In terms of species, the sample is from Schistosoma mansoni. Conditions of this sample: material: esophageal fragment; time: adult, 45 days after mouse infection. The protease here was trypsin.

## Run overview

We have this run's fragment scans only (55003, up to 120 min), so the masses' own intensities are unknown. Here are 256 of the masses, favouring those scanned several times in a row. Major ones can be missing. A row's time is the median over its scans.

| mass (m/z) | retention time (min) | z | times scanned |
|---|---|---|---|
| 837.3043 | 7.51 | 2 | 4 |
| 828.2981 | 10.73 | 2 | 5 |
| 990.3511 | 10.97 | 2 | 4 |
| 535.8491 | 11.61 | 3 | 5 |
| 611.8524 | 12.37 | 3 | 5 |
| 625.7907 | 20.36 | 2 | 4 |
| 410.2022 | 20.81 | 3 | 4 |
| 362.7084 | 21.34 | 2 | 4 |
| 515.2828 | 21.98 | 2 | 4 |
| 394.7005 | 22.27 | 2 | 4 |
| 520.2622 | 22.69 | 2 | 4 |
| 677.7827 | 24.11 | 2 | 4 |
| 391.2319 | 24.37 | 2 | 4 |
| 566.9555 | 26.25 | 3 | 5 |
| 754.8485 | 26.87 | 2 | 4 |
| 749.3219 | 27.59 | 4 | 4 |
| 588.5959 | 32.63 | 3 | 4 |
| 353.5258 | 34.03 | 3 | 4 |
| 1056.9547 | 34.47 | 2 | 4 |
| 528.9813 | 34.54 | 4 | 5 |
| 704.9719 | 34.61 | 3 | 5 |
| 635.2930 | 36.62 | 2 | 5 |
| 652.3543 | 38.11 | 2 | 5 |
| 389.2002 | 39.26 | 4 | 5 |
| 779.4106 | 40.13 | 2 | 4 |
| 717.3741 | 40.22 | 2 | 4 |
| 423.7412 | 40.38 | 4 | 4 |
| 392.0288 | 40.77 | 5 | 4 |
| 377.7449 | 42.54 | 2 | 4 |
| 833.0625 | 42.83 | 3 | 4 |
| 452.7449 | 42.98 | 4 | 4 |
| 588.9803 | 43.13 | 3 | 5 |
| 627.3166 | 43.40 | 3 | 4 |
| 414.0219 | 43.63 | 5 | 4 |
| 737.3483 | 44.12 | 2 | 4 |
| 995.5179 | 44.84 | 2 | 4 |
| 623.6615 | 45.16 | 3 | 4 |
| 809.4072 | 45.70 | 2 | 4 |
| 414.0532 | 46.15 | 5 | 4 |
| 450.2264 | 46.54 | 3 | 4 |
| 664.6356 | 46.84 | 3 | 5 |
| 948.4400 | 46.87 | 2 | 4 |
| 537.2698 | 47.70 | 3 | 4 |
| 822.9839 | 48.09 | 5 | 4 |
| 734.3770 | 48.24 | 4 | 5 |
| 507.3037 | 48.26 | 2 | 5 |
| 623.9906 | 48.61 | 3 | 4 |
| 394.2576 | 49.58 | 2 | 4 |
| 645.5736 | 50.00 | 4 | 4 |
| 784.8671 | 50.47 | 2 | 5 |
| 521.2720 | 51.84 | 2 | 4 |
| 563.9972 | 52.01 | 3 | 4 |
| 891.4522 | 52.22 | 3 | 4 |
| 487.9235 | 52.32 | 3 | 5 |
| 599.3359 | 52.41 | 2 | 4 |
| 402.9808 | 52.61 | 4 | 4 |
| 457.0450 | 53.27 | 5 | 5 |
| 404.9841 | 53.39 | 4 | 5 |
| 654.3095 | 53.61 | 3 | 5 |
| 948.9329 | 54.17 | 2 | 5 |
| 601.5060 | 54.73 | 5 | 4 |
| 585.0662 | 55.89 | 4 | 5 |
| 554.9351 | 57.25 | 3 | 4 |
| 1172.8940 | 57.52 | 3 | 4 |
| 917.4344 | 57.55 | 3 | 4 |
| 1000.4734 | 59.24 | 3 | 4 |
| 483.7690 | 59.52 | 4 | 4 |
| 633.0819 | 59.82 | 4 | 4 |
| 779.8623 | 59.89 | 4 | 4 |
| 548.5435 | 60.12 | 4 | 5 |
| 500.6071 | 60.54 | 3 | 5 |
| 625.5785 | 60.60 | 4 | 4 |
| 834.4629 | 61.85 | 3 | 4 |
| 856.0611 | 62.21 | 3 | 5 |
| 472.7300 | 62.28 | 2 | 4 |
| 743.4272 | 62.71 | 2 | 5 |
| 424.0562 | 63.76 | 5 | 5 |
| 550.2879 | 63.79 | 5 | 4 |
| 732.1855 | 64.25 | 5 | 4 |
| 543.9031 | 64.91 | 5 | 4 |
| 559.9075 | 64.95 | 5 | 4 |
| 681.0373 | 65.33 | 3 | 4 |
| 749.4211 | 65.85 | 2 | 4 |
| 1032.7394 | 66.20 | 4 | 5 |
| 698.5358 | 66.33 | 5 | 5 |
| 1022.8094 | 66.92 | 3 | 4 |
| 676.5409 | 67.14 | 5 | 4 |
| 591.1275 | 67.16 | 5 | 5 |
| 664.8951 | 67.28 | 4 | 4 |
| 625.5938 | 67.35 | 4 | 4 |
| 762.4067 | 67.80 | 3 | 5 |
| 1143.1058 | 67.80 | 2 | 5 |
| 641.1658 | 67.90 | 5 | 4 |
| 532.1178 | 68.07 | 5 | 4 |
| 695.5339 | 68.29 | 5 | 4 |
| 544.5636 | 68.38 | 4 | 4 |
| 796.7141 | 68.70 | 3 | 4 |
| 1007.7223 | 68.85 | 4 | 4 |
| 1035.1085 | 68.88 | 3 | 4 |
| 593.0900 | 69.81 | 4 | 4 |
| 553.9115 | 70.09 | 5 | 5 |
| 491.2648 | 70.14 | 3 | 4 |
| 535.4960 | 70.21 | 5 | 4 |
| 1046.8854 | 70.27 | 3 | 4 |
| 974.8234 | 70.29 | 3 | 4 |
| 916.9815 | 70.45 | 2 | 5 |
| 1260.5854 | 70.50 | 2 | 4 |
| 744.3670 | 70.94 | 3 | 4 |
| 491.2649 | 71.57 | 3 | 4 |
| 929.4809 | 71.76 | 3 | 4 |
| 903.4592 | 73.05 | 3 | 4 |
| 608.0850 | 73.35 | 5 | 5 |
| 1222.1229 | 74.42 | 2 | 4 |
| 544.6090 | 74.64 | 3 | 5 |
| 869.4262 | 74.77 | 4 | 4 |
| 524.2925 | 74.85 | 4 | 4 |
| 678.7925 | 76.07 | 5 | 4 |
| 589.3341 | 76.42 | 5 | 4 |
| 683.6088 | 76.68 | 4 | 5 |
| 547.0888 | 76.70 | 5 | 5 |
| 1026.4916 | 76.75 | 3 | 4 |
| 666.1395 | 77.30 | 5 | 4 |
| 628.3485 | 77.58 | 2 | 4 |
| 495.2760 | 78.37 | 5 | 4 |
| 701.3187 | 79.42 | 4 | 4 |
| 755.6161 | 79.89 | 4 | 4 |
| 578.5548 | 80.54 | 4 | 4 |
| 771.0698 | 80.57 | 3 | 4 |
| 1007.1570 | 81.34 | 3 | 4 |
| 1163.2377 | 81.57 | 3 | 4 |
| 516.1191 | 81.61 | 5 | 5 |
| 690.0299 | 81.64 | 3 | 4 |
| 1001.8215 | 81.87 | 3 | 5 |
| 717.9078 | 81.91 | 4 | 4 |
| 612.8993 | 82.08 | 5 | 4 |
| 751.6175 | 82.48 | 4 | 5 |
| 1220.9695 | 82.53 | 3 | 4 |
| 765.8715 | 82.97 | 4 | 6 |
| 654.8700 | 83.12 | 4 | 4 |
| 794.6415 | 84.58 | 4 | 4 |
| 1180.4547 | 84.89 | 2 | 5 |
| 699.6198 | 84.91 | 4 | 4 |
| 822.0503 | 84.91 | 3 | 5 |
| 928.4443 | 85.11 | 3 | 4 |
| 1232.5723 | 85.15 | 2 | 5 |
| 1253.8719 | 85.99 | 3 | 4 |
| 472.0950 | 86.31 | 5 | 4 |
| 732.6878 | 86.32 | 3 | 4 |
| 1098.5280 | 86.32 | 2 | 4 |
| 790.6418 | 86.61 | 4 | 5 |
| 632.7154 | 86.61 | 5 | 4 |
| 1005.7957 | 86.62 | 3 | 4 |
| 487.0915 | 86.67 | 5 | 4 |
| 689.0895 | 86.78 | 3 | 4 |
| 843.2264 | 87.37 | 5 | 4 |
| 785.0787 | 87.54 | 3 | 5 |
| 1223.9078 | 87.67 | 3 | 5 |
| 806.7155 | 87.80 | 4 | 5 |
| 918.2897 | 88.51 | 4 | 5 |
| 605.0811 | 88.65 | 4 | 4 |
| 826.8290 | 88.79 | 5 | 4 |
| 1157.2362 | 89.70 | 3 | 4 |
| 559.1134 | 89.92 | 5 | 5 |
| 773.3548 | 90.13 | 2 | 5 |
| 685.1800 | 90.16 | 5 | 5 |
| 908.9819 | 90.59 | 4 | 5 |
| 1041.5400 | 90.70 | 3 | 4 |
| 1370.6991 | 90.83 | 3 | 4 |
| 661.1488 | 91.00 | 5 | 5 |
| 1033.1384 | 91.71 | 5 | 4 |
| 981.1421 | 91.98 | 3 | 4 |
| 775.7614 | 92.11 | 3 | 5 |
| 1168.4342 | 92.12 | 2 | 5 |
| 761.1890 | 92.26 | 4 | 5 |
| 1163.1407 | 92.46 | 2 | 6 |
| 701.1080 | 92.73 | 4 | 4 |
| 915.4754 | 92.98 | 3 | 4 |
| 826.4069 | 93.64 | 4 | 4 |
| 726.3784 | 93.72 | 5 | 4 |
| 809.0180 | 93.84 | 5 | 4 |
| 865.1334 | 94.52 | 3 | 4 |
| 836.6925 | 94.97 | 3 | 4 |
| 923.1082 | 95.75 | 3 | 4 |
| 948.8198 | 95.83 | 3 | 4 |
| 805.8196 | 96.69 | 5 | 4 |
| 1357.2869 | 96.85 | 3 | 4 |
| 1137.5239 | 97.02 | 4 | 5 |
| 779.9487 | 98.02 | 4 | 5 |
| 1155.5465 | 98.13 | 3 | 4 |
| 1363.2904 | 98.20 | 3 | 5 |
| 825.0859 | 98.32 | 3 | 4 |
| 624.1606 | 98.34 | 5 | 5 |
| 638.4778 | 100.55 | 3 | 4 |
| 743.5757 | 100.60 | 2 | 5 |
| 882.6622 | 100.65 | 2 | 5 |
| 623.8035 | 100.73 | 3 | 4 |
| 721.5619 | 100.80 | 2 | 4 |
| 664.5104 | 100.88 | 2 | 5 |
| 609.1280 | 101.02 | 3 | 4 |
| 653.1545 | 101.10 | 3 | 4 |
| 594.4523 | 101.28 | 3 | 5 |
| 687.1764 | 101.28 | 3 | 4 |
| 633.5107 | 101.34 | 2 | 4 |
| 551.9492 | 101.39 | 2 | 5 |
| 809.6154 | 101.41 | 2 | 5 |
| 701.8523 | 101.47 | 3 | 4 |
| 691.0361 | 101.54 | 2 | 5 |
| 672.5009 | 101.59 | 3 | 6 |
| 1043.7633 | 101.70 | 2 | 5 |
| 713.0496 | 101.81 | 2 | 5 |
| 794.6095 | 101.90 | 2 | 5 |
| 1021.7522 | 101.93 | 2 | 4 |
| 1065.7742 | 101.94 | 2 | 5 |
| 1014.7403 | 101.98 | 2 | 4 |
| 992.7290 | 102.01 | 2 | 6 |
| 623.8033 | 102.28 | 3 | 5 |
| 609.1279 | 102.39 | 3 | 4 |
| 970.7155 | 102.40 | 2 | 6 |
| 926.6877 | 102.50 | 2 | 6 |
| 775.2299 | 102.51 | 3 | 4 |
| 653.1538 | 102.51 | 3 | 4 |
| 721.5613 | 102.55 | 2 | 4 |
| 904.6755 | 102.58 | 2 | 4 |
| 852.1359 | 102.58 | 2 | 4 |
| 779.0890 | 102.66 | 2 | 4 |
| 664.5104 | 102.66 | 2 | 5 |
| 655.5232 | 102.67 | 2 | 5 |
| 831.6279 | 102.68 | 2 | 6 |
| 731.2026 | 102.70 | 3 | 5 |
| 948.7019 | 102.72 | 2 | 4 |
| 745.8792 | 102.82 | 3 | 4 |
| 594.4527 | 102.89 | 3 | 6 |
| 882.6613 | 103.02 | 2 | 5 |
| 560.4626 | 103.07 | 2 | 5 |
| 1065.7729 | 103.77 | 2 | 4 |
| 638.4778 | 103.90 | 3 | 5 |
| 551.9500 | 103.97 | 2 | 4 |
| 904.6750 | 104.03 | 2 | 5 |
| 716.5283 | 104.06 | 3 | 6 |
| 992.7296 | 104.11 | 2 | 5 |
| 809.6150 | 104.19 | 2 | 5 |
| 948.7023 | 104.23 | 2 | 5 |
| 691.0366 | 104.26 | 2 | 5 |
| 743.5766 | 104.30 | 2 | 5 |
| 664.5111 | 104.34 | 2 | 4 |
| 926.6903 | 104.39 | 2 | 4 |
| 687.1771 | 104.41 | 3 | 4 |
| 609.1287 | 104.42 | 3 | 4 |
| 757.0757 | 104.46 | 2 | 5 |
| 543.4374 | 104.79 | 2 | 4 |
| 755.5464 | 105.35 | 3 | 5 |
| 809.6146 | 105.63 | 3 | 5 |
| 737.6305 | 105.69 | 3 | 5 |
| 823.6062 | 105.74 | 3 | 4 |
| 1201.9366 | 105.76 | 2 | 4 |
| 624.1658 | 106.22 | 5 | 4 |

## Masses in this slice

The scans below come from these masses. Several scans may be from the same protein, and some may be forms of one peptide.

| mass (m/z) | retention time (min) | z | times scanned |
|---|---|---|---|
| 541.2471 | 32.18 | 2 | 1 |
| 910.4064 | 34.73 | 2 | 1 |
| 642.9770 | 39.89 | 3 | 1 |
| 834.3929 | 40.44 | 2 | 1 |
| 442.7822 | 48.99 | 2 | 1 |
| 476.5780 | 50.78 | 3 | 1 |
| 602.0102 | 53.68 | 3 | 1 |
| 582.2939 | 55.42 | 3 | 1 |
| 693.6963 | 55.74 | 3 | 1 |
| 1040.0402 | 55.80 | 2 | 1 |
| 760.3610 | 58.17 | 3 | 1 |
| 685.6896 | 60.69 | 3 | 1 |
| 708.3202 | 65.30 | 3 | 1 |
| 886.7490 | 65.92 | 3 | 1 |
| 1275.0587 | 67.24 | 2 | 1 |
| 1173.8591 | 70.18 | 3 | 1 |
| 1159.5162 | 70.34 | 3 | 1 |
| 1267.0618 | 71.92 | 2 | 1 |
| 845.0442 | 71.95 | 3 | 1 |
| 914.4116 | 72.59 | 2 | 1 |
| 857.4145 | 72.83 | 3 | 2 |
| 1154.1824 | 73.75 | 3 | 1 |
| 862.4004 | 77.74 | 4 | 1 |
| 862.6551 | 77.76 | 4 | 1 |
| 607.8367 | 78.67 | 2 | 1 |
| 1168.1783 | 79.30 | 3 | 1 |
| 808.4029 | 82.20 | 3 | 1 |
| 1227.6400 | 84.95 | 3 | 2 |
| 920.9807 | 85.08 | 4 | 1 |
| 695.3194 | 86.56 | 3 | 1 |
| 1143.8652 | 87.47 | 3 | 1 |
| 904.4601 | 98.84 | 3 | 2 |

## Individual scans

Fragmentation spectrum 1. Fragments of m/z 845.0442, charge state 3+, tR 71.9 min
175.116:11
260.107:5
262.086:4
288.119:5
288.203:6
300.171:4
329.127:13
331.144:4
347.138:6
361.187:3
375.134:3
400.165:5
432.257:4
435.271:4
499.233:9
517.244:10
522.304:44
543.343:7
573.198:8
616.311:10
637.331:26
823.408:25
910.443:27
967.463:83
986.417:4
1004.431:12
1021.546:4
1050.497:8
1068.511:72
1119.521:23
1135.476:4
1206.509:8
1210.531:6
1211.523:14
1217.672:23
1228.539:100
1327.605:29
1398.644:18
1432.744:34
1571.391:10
Candidate: VSC(+57.02)LGVSEDGMAVC(+57.02)TGSWDSFLR
Conf.: 0.99
What each peak is: 175.116 is y(1)+, 260.107 is VC(+57.02) internal, 262.086 is C(+57.02)T internal, 288.203 is y(2)+, 329.127 is b(3)-H2O+, 331.144 is C(+57.02)LG internal, 347.138 is b(3)+, 375.134 is DGMA internal, 435.271 is y(3)+, 499.233 is b(5)-H2O+, 517.244 is b(5)+, 522.304 is y(4)+, 616.311 is b(6)+, 637.331 is y(5)+, 823.408 is y(6)+, 910.443 is y(7)+, 967.463 is y(8)+, 986.417 is b(10)-H2O+, 1004.431 is b(10)+, 1050.497 is y(9)-H2O+, 1068.511 is y(9)+, 1135.476 is b(11)+, 1206.509 is b(12)+, 1210.531 is y(10)-H2O+, 1211.523 is y(10)-NH3+, 1228.539 is y(10)+, 1327.605 is y(11)+, 1398.644 is y(12)+

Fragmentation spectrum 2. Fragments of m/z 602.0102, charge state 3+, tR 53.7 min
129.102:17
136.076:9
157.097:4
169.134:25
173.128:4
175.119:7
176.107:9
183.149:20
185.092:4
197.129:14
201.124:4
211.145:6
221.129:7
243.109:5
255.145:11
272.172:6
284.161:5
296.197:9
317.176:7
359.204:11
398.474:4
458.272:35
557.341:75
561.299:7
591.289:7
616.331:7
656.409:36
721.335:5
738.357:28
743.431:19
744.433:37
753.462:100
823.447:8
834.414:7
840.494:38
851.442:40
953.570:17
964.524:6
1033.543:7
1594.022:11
Candidate: KYNQGFILSPVVVSPR
Conf.: 0.99
What each peak is: 136.076 is imm(Y), 157.097 is SP-CO internal, 169.134 is PV-CO internal, 173.128 is LS-CO internal, 175.119 is y(1)+, 185.092 is SP internal, 197.129 is PV internal, 201.124 is LS internal, 221.129 is y(4)-NH3++, 243.109 is NQ internal, 255.145 is y(2)-NH3+, 272.172 is y(2)+, 284.161 is SPV internal, 296.197 is PVV internal, 359.204 is y(3)+, 458.272 is y(4)+, 557.341 is y(5)+, 591.289 is b(5)+, 656.409 is y(6)+, 721.335 is b(6)-NH3+, 738.357 is b(6)+, 753.462 is y(7)+, 823.447 is a(7)+, 834.414 is b(7)-NH3+, 840.494 is y(8)+, 851.442 is b(7)+, 953.570 is y(9)+, 964.524 is b(8)+, 1033.543 is b(9)-H2O+

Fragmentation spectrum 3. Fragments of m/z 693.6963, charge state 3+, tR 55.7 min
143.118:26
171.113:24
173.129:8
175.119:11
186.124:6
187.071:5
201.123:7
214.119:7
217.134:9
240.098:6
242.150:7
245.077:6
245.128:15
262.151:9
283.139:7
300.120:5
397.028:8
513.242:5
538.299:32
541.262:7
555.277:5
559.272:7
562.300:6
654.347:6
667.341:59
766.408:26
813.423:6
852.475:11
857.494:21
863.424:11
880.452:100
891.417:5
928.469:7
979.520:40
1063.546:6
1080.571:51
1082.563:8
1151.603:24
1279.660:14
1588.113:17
Candidate: VAADTTLQQATVNVEYISR
Conf.: 0.99
What each peak is: 143.118 is a(2)+, 171.113 is b(2)+, 173.129 is TV-CO internal, 175.119 is y(1)+, 186.124 is VN-CO internal, 187.071 is AD internal, 201.123 is TV internal, 214.119 is VN internal, 242.150 is b(3)+, 245.128 is y(2)-NH3+, 262.151 is y(2)+, 538.299 is y(4)+, 541.262 is b(6)-H2O+, 559.272 is b(6)+, 654.347 is b(7)-H2O+, 667.341 is y(5)+, 766.408 is y(6)+, 863.424 is y(7)-NH3+, 880.452 is y(7)+, 928.469 is b(9)+, 979.520 is y(8)+, 1063.546 is y(9)-NH3+, 1080.571 is y(9)+, 1151.603 is y(10)+, 1279.660 is y(11)+

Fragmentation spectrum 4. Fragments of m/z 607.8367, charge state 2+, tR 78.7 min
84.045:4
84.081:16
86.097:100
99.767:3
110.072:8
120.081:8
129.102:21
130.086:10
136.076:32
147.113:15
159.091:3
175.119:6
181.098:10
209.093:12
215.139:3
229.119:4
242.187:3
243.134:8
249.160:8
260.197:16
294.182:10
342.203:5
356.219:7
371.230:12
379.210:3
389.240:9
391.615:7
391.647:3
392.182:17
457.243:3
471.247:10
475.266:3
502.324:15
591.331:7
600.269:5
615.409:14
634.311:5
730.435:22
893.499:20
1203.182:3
Candidate: (-17.03)-QPIYDIIEIK
Conf.: 0.99
What each peak is: 84.045 is a(1)+, 84.081 is imm(K-NH3), 86.097 is imm(L/I), 129.102 is y(1)-H2O+, 130.086 is y(1)-NH3+, 136.076 is imm(Y), 147.113 is y(1)+, 181.098 is a(2)+, 209.093 is b(2)+, 215.139 is IE-CO internal, 229.119 is DI internal, 242.187 is y(2)-H2O+, 243.134 is IE internal, 260.197 is y(2)+, 294.182 is a(3)+, 342.203 is DII internal, 356.219 is IIE internal, 371.230 is y(3)-H2O+, 389.240 is y(3)+, 392.182 is IYD internal, 471.247 is DIIE internal, 502.324 is y(4)+, 600.269 is b(5)+, 615.409 is y(5)+, 730.435 is y(6)+, 893.499 is y(7)+

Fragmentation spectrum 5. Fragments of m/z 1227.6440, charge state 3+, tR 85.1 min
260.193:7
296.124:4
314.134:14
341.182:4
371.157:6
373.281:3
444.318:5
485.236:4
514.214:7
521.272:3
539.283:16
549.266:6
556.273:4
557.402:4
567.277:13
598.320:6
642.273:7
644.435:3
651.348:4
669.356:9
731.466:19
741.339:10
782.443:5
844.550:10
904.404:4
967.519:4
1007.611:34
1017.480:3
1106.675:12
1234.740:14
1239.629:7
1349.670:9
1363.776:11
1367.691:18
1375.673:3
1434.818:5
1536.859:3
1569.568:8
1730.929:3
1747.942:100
Candidate: LGADGLAALGQSNAQPTDGPVPDTAEQVYISSLALLK
Conf.: 0.98
What each peak is: 260.193 is y(2)+, 296.124 is PTD-H2O internal, 314.134 is PTD internal, 371.157 is PTDG internal, 373.281 is y(3)+, 444.318 is y(4)+, 514.214 is PDTAE internal, 557.402 is y(5)+, 567.277 is PTDGPV internal, 598.320 is b(7)+, 642.273 is PDTAEQ internal, 644.435 is y(6)+, 651.348 is b(8)-H2O+, 669.356 is b(8)+, 731.466 is y(7)+, 782.443 is b(9)+, 844.550 is y(8)+, 967.519 is b(11)+, 1007.611 is y(9)+, 1106.675 is y(10)+, 1234.740 is y(11)+, 1239.629 is b(14)+, 1349.670 is b(15)-H2O+, 1363.776 is y(12)+, 1367.691 is b(15)+, 1434.818 is y(13)+, 1730.929 is y(16)-NH3+, 1747.942 is y(16)+

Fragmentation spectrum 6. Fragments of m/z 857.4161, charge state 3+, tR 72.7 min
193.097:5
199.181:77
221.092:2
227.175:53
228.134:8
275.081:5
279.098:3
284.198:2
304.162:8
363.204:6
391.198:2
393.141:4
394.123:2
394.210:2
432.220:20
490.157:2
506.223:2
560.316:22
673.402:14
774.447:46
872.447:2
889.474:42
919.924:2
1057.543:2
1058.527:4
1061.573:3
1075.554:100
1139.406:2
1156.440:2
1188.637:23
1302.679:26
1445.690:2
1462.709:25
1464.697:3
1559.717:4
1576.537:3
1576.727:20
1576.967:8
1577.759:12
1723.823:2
Candidate: LLLGGYDDFNC(+57.02)NIWDTLKQER
Conf.: 0.99
What each peak is: 193.097 is GY-CO internal, 199.181 is a(2)+, 221.092 is GY internal, 227.175 is b(2)+, 228.134 is NI internal, 275.081 is NC(+57.02) internal, 279.098 is YD internal, 284.198 is LLG internal, 304.162 is y(2)+, 391.198 is LGGY internal, 393.141 is GGYD internal, 394.123 is YDD internal, 432.220 is y(3)+, 560.316 is y(4)+, 673.402 is y(5)+, 774.447 is y(6)+, 872.447 is y(7)-NH3+, 889.474 is y(7)+, 919.924 is y(14)++, 1057.543 is y(8)-H2O+, 1058.527 is y(8)-NH3+, 1075.554 is y(8)+, 1188.637 is y(9)+, 1302.679 is y(10)+, 1445.690 is y(11)-NH3+, 1462.709 is y(11)+, 1559.717 is y(12)-NH3+, 1723.823 is y(13)+

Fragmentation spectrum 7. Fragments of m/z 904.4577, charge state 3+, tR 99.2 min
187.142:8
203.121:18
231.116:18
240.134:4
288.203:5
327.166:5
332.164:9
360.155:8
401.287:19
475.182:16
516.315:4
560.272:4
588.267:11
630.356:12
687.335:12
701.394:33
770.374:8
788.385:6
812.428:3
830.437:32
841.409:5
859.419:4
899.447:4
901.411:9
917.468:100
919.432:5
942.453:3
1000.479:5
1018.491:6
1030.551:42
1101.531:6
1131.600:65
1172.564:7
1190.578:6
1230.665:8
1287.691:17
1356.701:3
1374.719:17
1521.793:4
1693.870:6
Candidate: VMTPFDDLVTAFSGVTLSEANDLLR
Conf.: 0.99
What each peak is: 203.121 is a(2)+, 231.116 is b(2)+, 288.203 is y(2)+, 332.164 is b(3)+, 360.155 is PFD internal, 401.287 is y(3)+, 475.182 is PFDD internal, 516.315 is y(4)+, 588.267 is PFDDL internal, 630.356 is y(5)+, 687.335 is PFDDLV internal, 701.394 is y(6)+, 812.428 is y(7)-H2O+, 830.437 is y(7)+, 901.411 is b(8)-H2O+, 917.468 is y(8)+, 1000.479 is b(9)-H2O+, 1018.491 is b(9)+, 1030.551 is y(9)+, 1101.531 is b(10)-H2O+, 1131.600 is y(10)+, 1172.564 is b(11)-H2O+, 1190.578 is b(11)+, 1230.665 is y(11)+, 1287.691 is y(12)+, 1356.701 is y(13)-H2O+, 1374.719 is y(13)+, 1521.793 is y(14)+, 1693.870 is y(16)+

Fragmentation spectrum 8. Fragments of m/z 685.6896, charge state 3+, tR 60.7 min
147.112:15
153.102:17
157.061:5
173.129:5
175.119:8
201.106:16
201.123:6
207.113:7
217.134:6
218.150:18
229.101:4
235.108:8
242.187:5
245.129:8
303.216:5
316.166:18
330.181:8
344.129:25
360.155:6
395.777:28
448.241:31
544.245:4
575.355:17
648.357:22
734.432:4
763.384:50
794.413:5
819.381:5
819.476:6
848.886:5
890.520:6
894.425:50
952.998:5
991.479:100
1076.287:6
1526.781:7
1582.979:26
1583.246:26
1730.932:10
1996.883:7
Candidate: FSLKVPFASSPMDTVTEAK
Conf.: 0.99
What each peak is: 147.112 is y(1)+, 201.106 is PM-CO internal, 201.123 is y(2)-NH3+, 207.113 is a(2)+, 217.134 is PF-CO internal, 218.150 is y(2)+, 229.101 is PM internal, 235.108 is b(2)+, 242.187 is LK internal, 245.129 is PF internal, 316.166 is y(6)-NH3++, 330.181 is b(3)-H2O+, 344.129 is PMD internal, 448.241 is y(4)+, 544.245 is PMDTV internal, 575.355 is b(5)+, 648.357 is y(6)+, 763.384 is y(7)+, 819.476 is b(7)+, 890.520 is b(8)+, 894.425 is y(8)+, 991.479 is y(9)+

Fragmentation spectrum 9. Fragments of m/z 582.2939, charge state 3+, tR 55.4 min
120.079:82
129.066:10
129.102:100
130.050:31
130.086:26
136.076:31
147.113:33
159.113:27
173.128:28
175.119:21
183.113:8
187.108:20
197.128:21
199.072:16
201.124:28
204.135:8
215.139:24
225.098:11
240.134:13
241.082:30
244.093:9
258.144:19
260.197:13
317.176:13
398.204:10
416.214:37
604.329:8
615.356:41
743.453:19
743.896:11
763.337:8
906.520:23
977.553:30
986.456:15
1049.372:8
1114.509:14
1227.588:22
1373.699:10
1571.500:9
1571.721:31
Candidate: (+42.01)-SELDQLRQESEQLK
Conf.: 0.90
What each peak is: 129.102 is y(1)-H2O+, 130.050 is b(1)+, 130.086 is y(1)-NH3+, 147.113 is y(1)+, 241.082 is b(2)-H2O+, 260.197 is y(2)+, 604.329 is y(5)+, 743.896 is y(12)++, 1373.699 is y(11)+

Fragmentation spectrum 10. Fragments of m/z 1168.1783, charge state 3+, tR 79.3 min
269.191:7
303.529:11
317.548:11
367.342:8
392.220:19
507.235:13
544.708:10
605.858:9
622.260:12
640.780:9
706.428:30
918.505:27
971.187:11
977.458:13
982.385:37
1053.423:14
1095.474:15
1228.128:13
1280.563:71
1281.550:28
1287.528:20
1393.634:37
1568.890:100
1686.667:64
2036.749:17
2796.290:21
Candidate: (-17.03)-QTFPGHESDINAIIYFPNGMSFATGSDDATC(+57.02)R
Conf.: 0.90
What each peak is: 507.235 is y(4)+, 622.260 is y(5)+, 640.780 is b(12)++, 982.385 is b(9)+, 1053.423 is y(10)+, 1095.474 is b(10)+, 1280.563 is b(12)+, 1287.528 is y(12)+, 1393.634 is b(13)+, 1686.667 is y(16)+

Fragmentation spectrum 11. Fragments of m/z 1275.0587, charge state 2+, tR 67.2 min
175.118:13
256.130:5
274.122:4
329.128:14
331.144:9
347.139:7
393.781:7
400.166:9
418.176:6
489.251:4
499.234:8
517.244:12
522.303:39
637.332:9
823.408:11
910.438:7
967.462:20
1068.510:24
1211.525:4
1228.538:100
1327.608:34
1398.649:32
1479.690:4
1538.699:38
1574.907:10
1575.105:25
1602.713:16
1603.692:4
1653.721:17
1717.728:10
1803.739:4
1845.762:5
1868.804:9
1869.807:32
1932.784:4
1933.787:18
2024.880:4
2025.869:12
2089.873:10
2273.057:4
Against scan 1, this peptide measures about 15.99 Da heavier. Shared peaks include scan 1's y(5)+, y(6)+, y(7)+, y(8)+, y(9)+, y(10)+, y(11)+ and y(12)+.
Candidate: VSC(+57.02)LGVSEDGM(+15.99)AVC(+57.02)TGSWDSFLR
Conf.: 0.99
What each peak is: 175.118 is y(1)+, 274.122 is C(+57.02)L internal, 329.128 is b(3)-H2O+, 331.144 is C(+57.02)LG internal, 347.139 is b(3)+, 418.176 is SC(+57.02)LG internal, 489.251 is a(5)+, 499.234 is b(5)-H2O+, 517.244 is b(5)+, 522.303 is y(4)+, 637.332 is y(5)+, 823.408 is y(6)+, 910.438 is y(7)+, 967.462 is y(8)+, 1068.510 is y(9)+, 1211.525 is y(10)-NH3+, 1228.538 is y(10)+, 1327.608 is y(11)+, 1398.649 is y(12)+, 1538.699 is y(14)-CH4SO+, 1602.713 is y(14)+, 1653.721 is y(15)-CH4SO+, 1717.728 is y(15)+, 1869.807 is y(17)-CH4SO+, 1933.787 is y(17)+, 2089.873 is y(19)+

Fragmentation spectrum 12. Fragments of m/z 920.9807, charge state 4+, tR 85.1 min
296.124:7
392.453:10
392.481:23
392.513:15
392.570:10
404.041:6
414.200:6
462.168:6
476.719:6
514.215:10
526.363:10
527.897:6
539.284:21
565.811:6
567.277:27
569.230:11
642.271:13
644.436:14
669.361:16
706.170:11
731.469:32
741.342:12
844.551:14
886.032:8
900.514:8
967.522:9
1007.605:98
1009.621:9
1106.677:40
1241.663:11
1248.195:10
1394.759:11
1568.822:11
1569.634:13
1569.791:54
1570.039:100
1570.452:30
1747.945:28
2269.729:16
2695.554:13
Same neutral mass as scan 5, in a different charge state and at about the same time. Recurring here: that scan's b(8)+, b(11)+, y(6)+, y(7)+, y(8)+, y(9)+, y(10)+ and y(16)+.
Candidate: LGADGLAALGQSNAQPTDGPVPDTAEQVYISSLALLK
Conf.: 0.90
What each peak is: 414.200 is b(5)+, 514.215 is PDTAE internal, 567.277 is PTDGPV internal, 642.271 is PDTAEQ internal, 644.436 is y(6)+, 669.361 is b(8)+, 731.469 is y(7)+, 844.551 is y(8)+, 967.522 is b(11)+, 1007.605 is y(9)+, 1106.677 is y(10)+, 1568.822 is y(31)-H2O++, 1747.945 is y(16)+

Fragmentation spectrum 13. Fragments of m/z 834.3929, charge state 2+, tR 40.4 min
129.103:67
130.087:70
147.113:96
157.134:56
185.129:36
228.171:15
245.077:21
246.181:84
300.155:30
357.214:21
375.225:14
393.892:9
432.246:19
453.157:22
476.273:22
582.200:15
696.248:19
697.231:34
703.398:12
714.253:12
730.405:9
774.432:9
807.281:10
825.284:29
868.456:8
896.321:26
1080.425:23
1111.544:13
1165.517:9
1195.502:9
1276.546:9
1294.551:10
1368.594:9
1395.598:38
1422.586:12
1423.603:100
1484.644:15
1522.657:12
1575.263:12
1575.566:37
Candidate: no confident match

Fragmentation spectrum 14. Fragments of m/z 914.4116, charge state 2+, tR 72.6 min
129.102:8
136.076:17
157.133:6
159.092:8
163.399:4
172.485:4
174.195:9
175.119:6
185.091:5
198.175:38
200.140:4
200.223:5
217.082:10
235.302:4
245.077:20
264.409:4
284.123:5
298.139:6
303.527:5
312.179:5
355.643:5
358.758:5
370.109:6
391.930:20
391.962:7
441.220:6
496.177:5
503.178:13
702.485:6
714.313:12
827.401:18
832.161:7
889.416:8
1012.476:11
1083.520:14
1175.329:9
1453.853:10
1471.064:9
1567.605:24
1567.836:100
Candidate: (-17.03)-QFEDELANALSDAEHR
Conf.: 0.99
What each peak is: 175.119 is y(1)+, 312.179 is y(2)+, 441.220 is y(3)+, 503.178 is b(4)+, 714.313 is y(6)+, 827.401 is y(7)+, 1012.476 is y(9)+, 1083.520 is y(10)+

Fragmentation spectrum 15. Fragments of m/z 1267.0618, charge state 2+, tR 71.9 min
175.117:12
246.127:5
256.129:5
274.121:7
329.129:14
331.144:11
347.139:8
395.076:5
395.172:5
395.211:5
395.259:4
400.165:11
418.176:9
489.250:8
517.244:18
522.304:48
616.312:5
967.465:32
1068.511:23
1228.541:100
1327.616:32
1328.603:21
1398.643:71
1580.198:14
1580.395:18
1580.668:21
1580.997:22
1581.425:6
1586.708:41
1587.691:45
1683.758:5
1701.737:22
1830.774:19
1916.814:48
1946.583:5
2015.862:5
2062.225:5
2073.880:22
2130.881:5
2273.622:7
The same neutral mass as scan 1, at another charge and at about the same time. Shared peaks include that scan's b(6)+, y(1)+, y(4)+, y(8)+, y(9)+, y(10)+, y(11)+ and y(12)+.
Candidate: VSC(+57.02)LGVSEDGMAVC(+57.02)TGSWDSFLR
Conf.: 0.99
What each peak is: 175.117 is y(1)+, 246.127 is C(+57.02)L-CO internal, 274.121 is C(+57.02)L internal, 329.129 is b(3)-H2O+, 331.144 is C(+57.02)LG internal, 347.139 is b(3)+, 418.176 is SC(+57.02)LG internal, 489.250 is a(5)+, 517.244 is b(5)+, 522.304 is y(4)+, 616.312 is b(6)+, 967.465 is y(8)+, 1068.511 is y(9)+, 1228.541 is y(10)+, 1327.616 is y(11)+, 1398.643 is y(12)+, 1586.708 is y(14)+, 1701.737 is y(15)+, 1830.774 is y(16)+

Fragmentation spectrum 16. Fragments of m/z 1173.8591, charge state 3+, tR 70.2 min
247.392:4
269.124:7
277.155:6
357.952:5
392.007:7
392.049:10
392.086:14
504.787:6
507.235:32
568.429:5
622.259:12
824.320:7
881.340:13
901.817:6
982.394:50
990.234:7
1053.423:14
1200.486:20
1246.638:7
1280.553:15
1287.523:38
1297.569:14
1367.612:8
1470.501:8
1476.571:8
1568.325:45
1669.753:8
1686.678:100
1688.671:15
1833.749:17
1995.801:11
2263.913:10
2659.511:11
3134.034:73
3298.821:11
Relative to scan 10, the neutral mass is about 17.04 Da heavier. Recurring here: scan 10's y(4)+, y(5)+, y(10)+, y(12)+ and y(16)+.
Candidate: QTFPGHESDINAIIYFPNGMSFATGSDDATC(+57.02)R
Conf.: 0.90
What each peak is: 269.124 is PNG internal, 277.155 is IY internal, 507.235 is y(4)+, 622.259 is y(5)+, 824.320 is y(7)+, 881.340 is y(8)+, 982.394 is y(9)+, 1053.423 is y(10)+, 1200.486 is y(11)+, 1280.553 is b(12)-NH3+, 1287.523 is y(12)+, 1297.569 is b(12)+, 1686.678 is y(16)+, 1833.749 is y(17)+

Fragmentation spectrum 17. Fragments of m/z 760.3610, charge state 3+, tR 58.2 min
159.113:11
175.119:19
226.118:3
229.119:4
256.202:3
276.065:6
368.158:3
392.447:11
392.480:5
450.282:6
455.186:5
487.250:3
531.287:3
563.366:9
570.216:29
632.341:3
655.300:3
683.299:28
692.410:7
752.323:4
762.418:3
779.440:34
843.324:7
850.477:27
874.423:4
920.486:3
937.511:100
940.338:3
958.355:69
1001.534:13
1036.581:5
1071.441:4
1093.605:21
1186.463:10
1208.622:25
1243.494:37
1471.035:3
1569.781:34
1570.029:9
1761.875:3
Candidate: (+42.01)-STHSDLC(+57.02)DLDGVSASELFKR
Conf.: 0.99
What each peak is: 175.119 is y(1)+, 229.119 is DL internal, 276.065 is C(+57.02)D internal, 368.158 is b(3)+, 450.282 is y(3)+, 455.186 is b(4)+, 563.366 is y(4)+, 570.216 is b(5)+, 655.300 is a(6)+, 683.299 is b(6)+, 692.410 is y(5)+, 762.418 is y(6)-NH3+, 779.440 is y(6)+, 843.324 is b(7)+, 850.477 is y(7)+, 920.486 is y(8)-NH3+, 937.511 is y(8)+, 940.338 is b(8)-H2O+, 958.355 is b(8)+, 1036.581 is y(9)+, 1071.441 is b(9)+, 1093.605 is y(10)+, 1186.463 is b(10)+, 1208.622 is y(11)+, 1243.494 is b(11)+

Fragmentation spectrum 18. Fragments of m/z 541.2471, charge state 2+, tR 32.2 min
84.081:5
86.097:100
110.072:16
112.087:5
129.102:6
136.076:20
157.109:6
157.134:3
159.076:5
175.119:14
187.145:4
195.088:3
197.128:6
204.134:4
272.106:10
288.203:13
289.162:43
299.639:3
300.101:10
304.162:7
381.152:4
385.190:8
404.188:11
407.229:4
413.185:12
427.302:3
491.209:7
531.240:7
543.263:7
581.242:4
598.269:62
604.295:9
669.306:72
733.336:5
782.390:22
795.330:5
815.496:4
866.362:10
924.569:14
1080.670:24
Candidate: C(+39.99)GVLAGHDNR
Conf.: 0.70
Also possible: another sequence or form (0.30)
What each peak is: 86.097 is imm(L/I), 110.072 is imm(H), 112.087 is imm(R-NH3), 157.109 is y(1)-H2O+, 175.119 is y(1)+, 195.088 is GH internal, 272.106 is a(3)+, 289.162 is y(2)+, 299.639 is y(5)++, 300.101 is b(3)+, 381.152 is AGHD internal, 385.190 is a(4)+, 404.188 is y(3)+, 413.185 is b(4)+, 581.242 is y(5)-NH3+, 598.269 is y(5)+, 669.306 is y(6)+, 782.390 is y(7)+

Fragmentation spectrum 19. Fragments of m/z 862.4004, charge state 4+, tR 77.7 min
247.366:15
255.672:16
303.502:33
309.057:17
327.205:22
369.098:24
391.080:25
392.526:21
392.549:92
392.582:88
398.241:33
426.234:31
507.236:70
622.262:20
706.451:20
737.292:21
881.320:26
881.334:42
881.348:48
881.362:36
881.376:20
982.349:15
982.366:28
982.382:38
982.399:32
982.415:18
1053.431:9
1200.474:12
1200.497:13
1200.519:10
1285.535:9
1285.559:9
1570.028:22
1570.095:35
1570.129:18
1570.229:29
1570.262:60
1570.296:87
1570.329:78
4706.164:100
Candidate: QTFTGHESDINAIIFFPSGLAFATGSDDATC(+57.02)R
Conf.: 0.60
Also possible: another sequence or form (0.40)
What each peak is: 507.236 is y(4)+, 622.262 is y(5)+, 737.292 is y(6)+, 881.348 is y(8)+, 982.382 is y(9)+, 1053.431 is y(10)+, 1200.497 is y(11)+

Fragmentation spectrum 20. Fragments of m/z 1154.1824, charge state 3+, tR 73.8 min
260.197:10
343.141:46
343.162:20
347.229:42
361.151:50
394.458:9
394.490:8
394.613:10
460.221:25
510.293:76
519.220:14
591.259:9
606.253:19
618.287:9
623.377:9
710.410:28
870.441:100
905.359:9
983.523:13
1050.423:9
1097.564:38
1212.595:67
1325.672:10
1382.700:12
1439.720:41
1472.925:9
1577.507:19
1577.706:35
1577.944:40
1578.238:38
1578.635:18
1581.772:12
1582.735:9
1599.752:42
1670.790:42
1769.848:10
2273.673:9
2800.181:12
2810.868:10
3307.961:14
Candidate: SSWVMTC(+57.02)AYSPSGNYVAC(+57.02)GGLDNIC(+57.02)SIYSLK
Conf.: 0.99
What each peak is: 260.197 is y(2)+, 343.141 is b(3)-H2O+, 343.162 is LDN internal, 347.229 is y(3)+, 361.151 is b(3)+, 460.221 is b(4)+, 510.293 is y(4)+, 519.220 is PSGNY internal, 591.259 is b(5)+, 618.287 is PSGNYV internal, 623.377 is y(5)+, 710.410 is y(6)+, 870.441 is y(7)+, 905.359 is b(8)-H2O+, 983.523 is y(8)+, 1097.564 is y(9)+, 1212.595 is y(10)+, 1325.672 is y(11)+, 1382.700 is y(12)+, 1439.720 is y(13)+, 1582.735 is y(14)-NH3+, 1599.752 is y(14)+, 1670.790 is y(15)+, 1769.848 is y(16)+

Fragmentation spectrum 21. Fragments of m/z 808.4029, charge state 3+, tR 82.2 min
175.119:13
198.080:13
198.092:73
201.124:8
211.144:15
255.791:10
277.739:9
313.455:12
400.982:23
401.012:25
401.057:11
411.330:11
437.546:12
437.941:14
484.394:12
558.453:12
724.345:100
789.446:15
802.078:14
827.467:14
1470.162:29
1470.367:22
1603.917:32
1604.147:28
Candidate: unassigned

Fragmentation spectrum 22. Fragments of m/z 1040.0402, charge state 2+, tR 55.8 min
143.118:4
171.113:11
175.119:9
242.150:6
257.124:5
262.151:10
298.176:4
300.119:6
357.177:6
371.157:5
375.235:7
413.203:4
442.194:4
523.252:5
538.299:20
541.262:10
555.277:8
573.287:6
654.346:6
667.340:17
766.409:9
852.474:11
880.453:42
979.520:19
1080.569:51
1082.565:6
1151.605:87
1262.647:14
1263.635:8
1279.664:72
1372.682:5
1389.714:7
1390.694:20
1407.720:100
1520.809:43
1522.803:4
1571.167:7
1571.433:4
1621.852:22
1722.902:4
The same neutral mass as scan 3, at another charge and at about the same time. Recurring here: that scan's y(4)+, y(5)+, y(6)+, y(7)+, y(8)+, y(9)+, y(10)+ and y(11)+.
Candidate: VAADTTLQQATVNVEYISR
Conf.: 0.99
What each peak is: 143.118 is a(2)+, 171.113 is b(2)+, 175.119 is y(1)+, 242.150 is b(3)+, 257.124 is QQ internal, 262.151 is y(2)+, 357.177 is b(4)+, 375.235 is y(3)+, 538.299 is y(4)+, 541.262 is b(6)-H2O+, 654.346 is b(7)-H2O+, 667.340 is y(5)+, 766.409 is y(6)+, 880.453 is y(7)+, 979.520 is y(8)+, 1080.569 is y(9)+, 1151.605 is y(10)+, 1262.647 is y(11)-NH3+, 1279.664 is y(11)+, 1389.714 is y(12)-H2O+, 1390.694 is y(12)-NH3+, 1407.720 is y(12)+, 1520.809 is y(13)+, 1621.852 is y(14)+, 1722.902 is y(15)+

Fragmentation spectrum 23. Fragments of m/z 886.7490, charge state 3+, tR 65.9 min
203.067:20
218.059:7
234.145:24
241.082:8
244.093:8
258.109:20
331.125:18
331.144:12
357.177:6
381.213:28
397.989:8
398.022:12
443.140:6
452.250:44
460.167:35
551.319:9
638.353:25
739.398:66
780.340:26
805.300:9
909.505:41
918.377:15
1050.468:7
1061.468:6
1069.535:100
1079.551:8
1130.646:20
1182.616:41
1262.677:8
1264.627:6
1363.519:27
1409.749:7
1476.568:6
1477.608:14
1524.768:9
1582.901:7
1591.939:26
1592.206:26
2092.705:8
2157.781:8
Candidate: SDQEVGMYSHDNIIC(+57.02)GITSVAFSK
Conf.: 0.90
What each peak is: 203.067 is b(2)+, 218.059 is C(+57.02)G internal, 234.145 is y(2)+, 244.093 is DQ internal, 258.109 is QE internal, 331.125 is b(3)+, 331.144 is IC(+57.02)G internal, 357.177 is QEV internal, 381.213 is y(3)+, 443.140 is b(4)-NH3+, 452.250 is y(4)+, 460.167 is b(4)+, 551.319 is y(5)+, 638.353 is y(6)+, 739.398 is y(7)+, 909.505 is y(9)+, 1069.535 is y(10)+, 1182.616 is y(11)+, 1363.519 is b(12)+, 1409.749 is y(13)+, 1524.768 is y(14)+

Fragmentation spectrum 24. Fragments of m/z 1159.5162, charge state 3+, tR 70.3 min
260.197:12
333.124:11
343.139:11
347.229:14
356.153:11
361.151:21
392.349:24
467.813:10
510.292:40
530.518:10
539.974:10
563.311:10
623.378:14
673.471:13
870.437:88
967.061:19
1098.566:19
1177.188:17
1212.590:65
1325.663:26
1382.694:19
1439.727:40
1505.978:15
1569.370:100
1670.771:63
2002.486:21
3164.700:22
Compared with scan 20, this peptide measures about 16.00 Da heavier. The peaks in common include scan 20's y(4)+, y(5)+, y(7)+, y(10)+, y(11)+, y(12)+, y(13)+ and y(15)+.
Candidate: SSWVM(+15.99)TC(+57.02)AYSPSGNYVAC(+57.02)GGLDNIC(+57.02)SIYSLK
Conf.: 0.90
What each peak is: 260.197 is y(2)+, 333.124 is TC(+57.02)A internal, 343.139 is b(3)-H2O+, 347.229 is y(3)+, 361.151 is b(3)+, 510.292 is y(4)+, 623.378 is y(5)+, 870.437 is y(7)+, 1212.590 is y(10)+, 1325.663 is y(11)+, 1382.694 is y(12)+, 1439.727 is y(13)+, 1670.771 is y(15)+

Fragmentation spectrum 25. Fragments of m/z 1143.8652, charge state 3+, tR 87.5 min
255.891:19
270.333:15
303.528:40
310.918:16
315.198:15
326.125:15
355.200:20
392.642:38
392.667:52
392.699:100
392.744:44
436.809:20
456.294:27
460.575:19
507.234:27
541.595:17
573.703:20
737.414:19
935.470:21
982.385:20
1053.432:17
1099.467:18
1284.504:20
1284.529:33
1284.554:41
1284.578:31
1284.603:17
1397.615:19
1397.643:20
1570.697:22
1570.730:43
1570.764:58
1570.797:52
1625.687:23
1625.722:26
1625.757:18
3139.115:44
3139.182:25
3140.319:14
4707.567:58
Candidate: (-17.03)-QTFTGHESDINAIIFFPSGLAFATGSDDATC(+57.02)R
Conf.: 0.90
What each peak is: 392.667 is b(7)++, 507.234 is y(4)+, 982.385 is y(9)+, 1053.432 is y(10)+, 1099.467 is b(10)+, 1284.554 is b(12)+, 1397.643 is b(13)+, 1625.722 is y(16)+

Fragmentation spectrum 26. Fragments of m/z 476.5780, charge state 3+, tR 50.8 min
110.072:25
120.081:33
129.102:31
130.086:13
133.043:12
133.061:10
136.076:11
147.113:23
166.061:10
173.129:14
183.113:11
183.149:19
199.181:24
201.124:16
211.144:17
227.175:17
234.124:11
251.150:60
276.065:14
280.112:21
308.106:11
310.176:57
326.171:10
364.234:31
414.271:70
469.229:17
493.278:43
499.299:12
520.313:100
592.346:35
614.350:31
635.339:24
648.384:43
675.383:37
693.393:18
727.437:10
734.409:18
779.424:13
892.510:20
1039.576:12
Candidate: LDC(+57.02)FLMPHPGLK
Conf.: 0.99
What each peak is: 110.072 is imm(H), 120.081 is imm(F), 129.102 is y(1)-H2O+, 130.086 is y(1)-NH3+, 133.043 is imm(C(cam)), 147.113 is y(1)+, 201.124 is a(2)+, 414.271 is y(4)+, 648.384 is y(6)+, 779.424 is y(7)+, 892.510 is y(8)+, 1039.576 is y(9)+
Further peaks fit a co-eluting peptide: LHLEVTVDPIYK [z=3] - 251.150 is b(2)+, 310.176 is y(2)+, 364.234 is b(3)+, 493.278 is b(4)+, 520.313 is y(4)+, 592.346 is b(5)+, 635.339 is y(5)+, 693.393 is b(6)+, 734.409 is y(6)+

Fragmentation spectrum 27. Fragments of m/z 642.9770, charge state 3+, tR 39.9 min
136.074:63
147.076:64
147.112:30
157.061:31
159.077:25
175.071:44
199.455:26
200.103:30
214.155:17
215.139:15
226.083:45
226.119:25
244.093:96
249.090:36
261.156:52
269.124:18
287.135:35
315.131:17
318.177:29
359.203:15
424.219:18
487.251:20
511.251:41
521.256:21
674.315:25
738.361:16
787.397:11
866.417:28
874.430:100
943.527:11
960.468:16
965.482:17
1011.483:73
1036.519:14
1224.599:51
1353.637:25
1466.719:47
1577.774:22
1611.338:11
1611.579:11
Candidate: SSSAQLEGGVHSLYSYNK
Conf.: 0.99
What each peak is: 136.074 is imm(Y), 147.076 is a(2)+, 147.112 is y(1)+, 157.061 is b(2)-H2O+, 159.077 is SA internal, 175.071 is b(2)+, 200.103 is AQ internal, 244.093 is b(3)-H2O+, 261.156 is y(2)+, 269.124 is SAQ-H2O internal, 287.135 is SAQ internal, 315.131 is b(4)-H2O+, 424.219 is y(3)+, 511.251 is y(4)+, 674.315 is y(5)+, 787.397 is y(6)+, 874.430 is y(7)+, 1011.483 is y(8)+, 1224.599 is y(11)+, 1353.637 is y(12)+, 1466.719 is y(13)+, 1577.774 is y(14)-NH3+

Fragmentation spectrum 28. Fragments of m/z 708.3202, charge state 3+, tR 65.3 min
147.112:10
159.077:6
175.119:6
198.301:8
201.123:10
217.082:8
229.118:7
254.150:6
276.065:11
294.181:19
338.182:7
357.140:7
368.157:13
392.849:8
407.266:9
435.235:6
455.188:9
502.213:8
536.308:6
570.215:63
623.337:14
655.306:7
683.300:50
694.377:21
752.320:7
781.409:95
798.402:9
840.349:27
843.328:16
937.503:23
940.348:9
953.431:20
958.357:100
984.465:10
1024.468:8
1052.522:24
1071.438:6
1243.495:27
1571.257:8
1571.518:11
Compared with scan 17, the neutral mass is about 156.12 Da lighter. Shared peaks include scan 17's b(3)+, b(4)+, b(5)+, b(6)+, b(7)+, b(8)+, b(9)+ and b(11)+. Shifted by that mass: that scan's y(10)+ to 937.503 (y(9)+ here), y(11)+ to 1052.522 (y(10)+ here).
Candidate: (+42.01)-STHSDLC(+57.02)DLDGVSASELFK
Conf.: 0.90
What each peak is: 147.112 is y(1)+, 159.077 is SA internal, 201.123 is DL-CO internal, 217.082 is SE internal, 229.118 is DL internal, 276.065 is C(+57.02)D internal, 294.181 is y(2)+, 368.157 is b(3)+, 407.266 is y(3)+, 455.188 is b(4)+, 536.308 is y(4)+, 570.215 is b(5)+, 623.337 is y(5)+, 655.306 is a(6)+, 683.300 is b(6)+, 694.377 is y(6)+, 781.409 is y(7)+, 843.328 is b(7)+, 937.503 is y(9)+, 940.348 is b(8)-H2O+, 958.357 is b(8)+, 1052.522 is y(10)+, 1071.438 is b(9)+, 1243.495 is b(11)+

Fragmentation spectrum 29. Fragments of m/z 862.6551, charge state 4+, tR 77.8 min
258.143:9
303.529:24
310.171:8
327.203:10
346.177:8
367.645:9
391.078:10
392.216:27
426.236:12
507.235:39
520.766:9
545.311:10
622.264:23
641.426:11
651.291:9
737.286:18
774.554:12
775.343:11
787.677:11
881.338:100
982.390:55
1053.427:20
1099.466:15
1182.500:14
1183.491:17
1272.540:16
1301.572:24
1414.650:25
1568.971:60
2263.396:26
Candidate: QTFTGHESDINAIIFFPSGLAFATGSDDATC(+57.02)R selected as M+1
Conf.: 0.90
What each peak is: 258.143 is SGL internal, 426.236 is PSGLA internal, 507.235 is y(4)+, 622.264 is y(5)+, 651.291 is b(12)++, 737.286 is y(6)+, 881.338 is y(8)+, 982.390 is y(9)+, 1053.427 is y(10)+, 1099.466 is b(10)-NH3+, 1182.500 is y(11)-H2O+, 1301.572 is b(12)+, 1414.650 is b(13)+

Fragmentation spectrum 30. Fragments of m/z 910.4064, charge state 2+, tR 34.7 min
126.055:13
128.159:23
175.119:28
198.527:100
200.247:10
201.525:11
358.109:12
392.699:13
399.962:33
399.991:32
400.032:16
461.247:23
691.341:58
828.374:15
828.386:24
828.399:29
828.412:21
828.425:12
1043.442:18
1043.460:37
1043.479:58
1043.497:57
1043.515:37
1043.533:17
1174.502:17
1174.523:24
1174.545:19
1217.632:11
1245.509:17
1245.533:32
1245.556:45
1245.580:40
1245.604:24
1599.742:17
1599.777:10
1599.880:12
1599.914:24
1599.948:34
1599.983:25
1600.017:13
Candidate: GMGSLEAMSQHTESQAR
Conf.: 0.90
What each peak is: 175.119 is y(1)+, 461.247 is y(4)+, 691.341 is y(6)+, 828.399 is y(7)+, 1043.479 is y(9)+, 1174.523 is y(10)+, 1245.556 is y(11)+

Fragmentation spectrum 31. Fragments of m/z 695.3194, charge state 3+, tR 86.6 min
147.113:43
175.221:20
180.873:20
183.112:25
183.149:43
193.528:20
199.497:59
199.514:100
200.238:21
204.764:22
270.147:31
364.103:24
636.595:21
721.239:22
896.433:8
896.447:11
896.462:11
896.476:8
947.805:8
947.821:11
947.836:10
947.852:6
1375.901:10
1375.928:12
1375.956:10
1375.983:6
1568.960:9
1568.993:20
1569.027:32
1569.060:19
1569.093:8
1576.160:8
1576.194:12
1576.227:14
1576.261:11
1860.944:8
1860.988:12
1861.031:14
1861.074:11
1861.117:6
Candidate: not identified

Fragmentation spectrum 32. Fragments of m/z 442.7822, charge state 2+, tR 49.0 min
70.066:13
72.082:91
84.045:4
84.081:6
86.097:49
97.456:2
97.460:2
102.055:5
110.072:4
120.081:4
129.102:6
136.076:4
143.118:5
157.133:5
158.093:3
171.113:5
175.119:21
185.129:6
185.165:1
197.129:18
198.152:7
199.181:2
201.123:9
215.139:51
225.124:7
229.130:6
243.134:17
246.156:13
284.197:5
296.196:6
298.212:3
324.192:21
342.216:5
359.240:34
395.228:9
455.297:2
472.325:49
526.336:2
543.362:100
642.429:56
Candidate: ELVALIAR
Conf.: 0.99
What each peak is: 72.082 is imm(V), 84.045 is imm(E-H2O), 86.097 is imm(L/I), 102.055 is a(1)+, 143.118 is VA-CO internal, 157.133 is AL-CO internal, 158.093 is y(1)-NH3+, 171.113 is VA internal, 175.119 is y(1)+, 185.129 is AL internal, 215.139 is a(2)+, 225.124 is b(2)-H2O+, 229.130 is y(2)-NH3+, 243.134 is b(2)+, 246.156 is y(2)+, 284.197 is LVA internal, 298.212 is ALI internal, 324.192 is b(3)-H2O+, 342.216 is y(3)-NH3+, 359.240 is y(3)+, 395.228 is b(4)-H2O+, 455.297 is y(4)-NH3+, 472.325 is y(4)+, 526.336 is y(5)-NH3+, 543.362 is y(5)+, 642.429 is y(6)+

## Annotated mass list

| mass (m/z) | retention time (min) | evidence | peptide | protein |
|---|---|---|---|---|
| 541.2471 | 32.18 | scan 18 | C(+39.99)GVLAGHDNR (uncertain) | a variant or close relative of Guanine nucleotide-binding protein subunit beta (A0A3Q0KC86), if the peptide is right |
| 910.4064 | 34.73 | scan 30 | GMGSLEAMSQHTESQAR | Inosine-5'-monophosphate dehydrogenase (G4V9I5) |
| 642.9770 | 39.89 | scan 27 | SSSAQLEGGVHSLYSYNK | Inosine-5'-monophosphate dehydrogenase (G4V9I5) |
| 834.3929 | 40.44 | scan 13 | unlabelled | - |
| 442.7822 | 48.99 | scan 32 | ELVALIAR | Inosine-5'-monophosphate dehydrogenase (G4V9I5) |
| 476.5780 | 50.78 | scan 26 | LDC(+57.02)FLMPHPGLK | Putative atlastin (G4VPP5) |
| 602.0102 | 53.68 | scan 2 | KYNQGFILSPVVVSPR | Inosine-5'-monophosphate dehydrogenase (G4V9I5) |
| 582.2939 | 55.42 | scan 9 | (+42.01)-SELDQLRQESEQLK | Guanine nucleotide-binding protein subunit beta (A0A3Q0KC86) |
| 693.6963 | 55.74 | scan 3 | VAADTTLQQATVNVEYISR | a variant or close relative of Guanine nucleotide-binding protein subunit beta (A0A3Q0KC86) |
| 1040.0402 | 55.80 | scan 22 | VAADTTLQQATVNVEYISR | a variant or close relative of Guanine nucleotide-binding protein subunit beta (A0A3Q0KC86) |
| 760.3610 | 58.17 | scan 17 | (+42.01)-STHSDLC(+57.02)DLDGVSASELFKR | Inosine-5'-monophosphate dehydrogenase (G4V9I5) |
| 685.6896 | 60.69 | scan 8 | FSLKVPFASSPMDTVTEAK | Inosine-5'-monophosphate dehydrogenase (G4V9I5) |
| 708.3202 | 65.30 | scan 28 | (+42.01)-STHSDLC(+57.02)DLDGVSASELFK | Inosine-5'-monophosphate dehydrogenase (G4V9I5) |
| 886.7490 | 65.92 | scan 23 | SDQEVGMYSHDNIIC(+57.02)GITSVAFSK | a variant or close relative of Guanine nucleotide-binding protein subunit beta (A0A3Q0KC86) |
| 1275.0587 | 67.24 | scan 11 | VSC(+57.02)LGVSEDGM(+15.99)AVC(+57.02)TGSWDSFLR | Guanine nucleotide-binding protein subunit beta (A0A3Q0KC86) |
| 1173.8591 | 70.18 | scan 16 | QTFPGHESDINAIIYFPNGMSFATGSDDATC(+57.02)R | a variant or close relative of Guanine nucleotide-binding protein subunit beta (A0A3Q0KC86) |
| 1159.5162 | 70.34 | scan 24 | SSWVM(+15.99)TC(+57.02)AYSPSGNYVAC(+57.02)GGLDNIC(+57.02)SIYSLK | a variant or close relative of Guanine nucleotide-binding protein subunit beta (A0A3Q0KC86) |
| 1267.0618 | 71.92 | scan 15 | VSC(+57.02)LGVSEDGMAVC(+57.02)TGSWDSFLR | Guanine nucleotide-binding protein subunit beta (A0A3Q0KC86) |
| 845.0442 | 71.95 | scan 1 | VSC(+57.02)LGVSEDGMAVC(+57.02)TGSWDSFLR | Guanine nucleotide-binding protein subunit beta (A0A3Q0KC86) |
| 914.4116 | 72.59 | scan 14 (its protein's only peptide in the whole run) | (-17.03)-QFEDELANALSDAEHR | Structural maintenance of chromosomes protein (A0A5K4F4P2) (rests on one peptide) |
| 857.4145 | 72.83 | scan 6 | LLLGGYDDFNC(+57.02)NIWDTLKQER | Guanine nucleotide-binding protein subunit beta (A0A3Q0KC86) |
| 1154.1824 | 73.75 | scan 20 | SSWVMTC(+57.02)AYSPSGNYVAC(+57.02)GGLDNIC(+57.02)SIYSLK | a variant or close relative of Guanine nucleotide-binding protein subunit beta (A0A3Q0KC86) |
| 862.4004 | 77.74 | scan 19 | QTFTGHESDINAIIFFPSGLAFATGSDDATC(+57.02)R (uncertain) | Guanine nucleotide-binding protein subunit beta (A0A3Q0KC86), if the peptide is right |
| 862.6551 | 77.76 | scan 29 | QTFTGHESDINAIIFFPSGLAFATGSDDATC(+57.02)R selected as M+1 | Guanine nucleotide-binding protein subunit beta (A0A3Q0KC86) |
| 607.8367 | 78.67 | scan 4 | (-17.03)-QPIYDIIEIK | Inosine-5'-monophosphate dehydrogenase (G4V9I5) |
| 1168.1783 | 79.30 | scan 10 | (-17.03)-QTFPGHESDINAIIYFPNGMSFATGSDDATC(+57.02)R | a variant or close relative of Guanine nucleotide-binding protein subunit beta (A0A3Q0KC86) |
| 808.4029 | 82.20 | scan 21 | unlabelled | - |
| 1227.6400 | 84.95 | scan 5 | LGADGLAALGQSNAQPTDGPVPDTAEQVYISSLALLK | SmPOH |
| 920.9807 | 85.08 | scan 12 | LGADGLAALGQSNAQPTDGPVPDTAEQVYISSLALLK | SmPOH |
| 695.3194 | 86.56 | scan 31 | unlabelled | - |
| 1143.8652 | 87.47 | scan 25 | (-17.03)-QTFTGHESDINAIIFFPSGLAFATGSDDATC(+57.02)R | Guanine nucleotide-binding protein subunit beta (A0A3Q0KC86) |
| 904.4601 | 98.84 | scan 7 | VMTPFDDLVTAFSGVTLSEANDLLR | Inosine-5'-monophosphate dehydrogenase (G4V9I5) |

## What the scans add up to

- Scans 1, 3, 6, 9, 10, 11, 15, 16, 20, 22, 23, 24, 25 and 29: 8 peptides of Guanine nucleotide-binding protein subunit beta (A0A3Q0KC86) or of its close relatives. Scans 18 and 19 may belong here too.
- Scans 2, 4, 7, 8, 17, 27, 28, 30 and 32: 9 peptides of Inosine-5'-monophosphate dehydrogenase (G4V9I5). These scans cover residues 2-21, 54-72, 104-129, 173-197, 212-219, 408-424 and 489-506 of its 509 residues.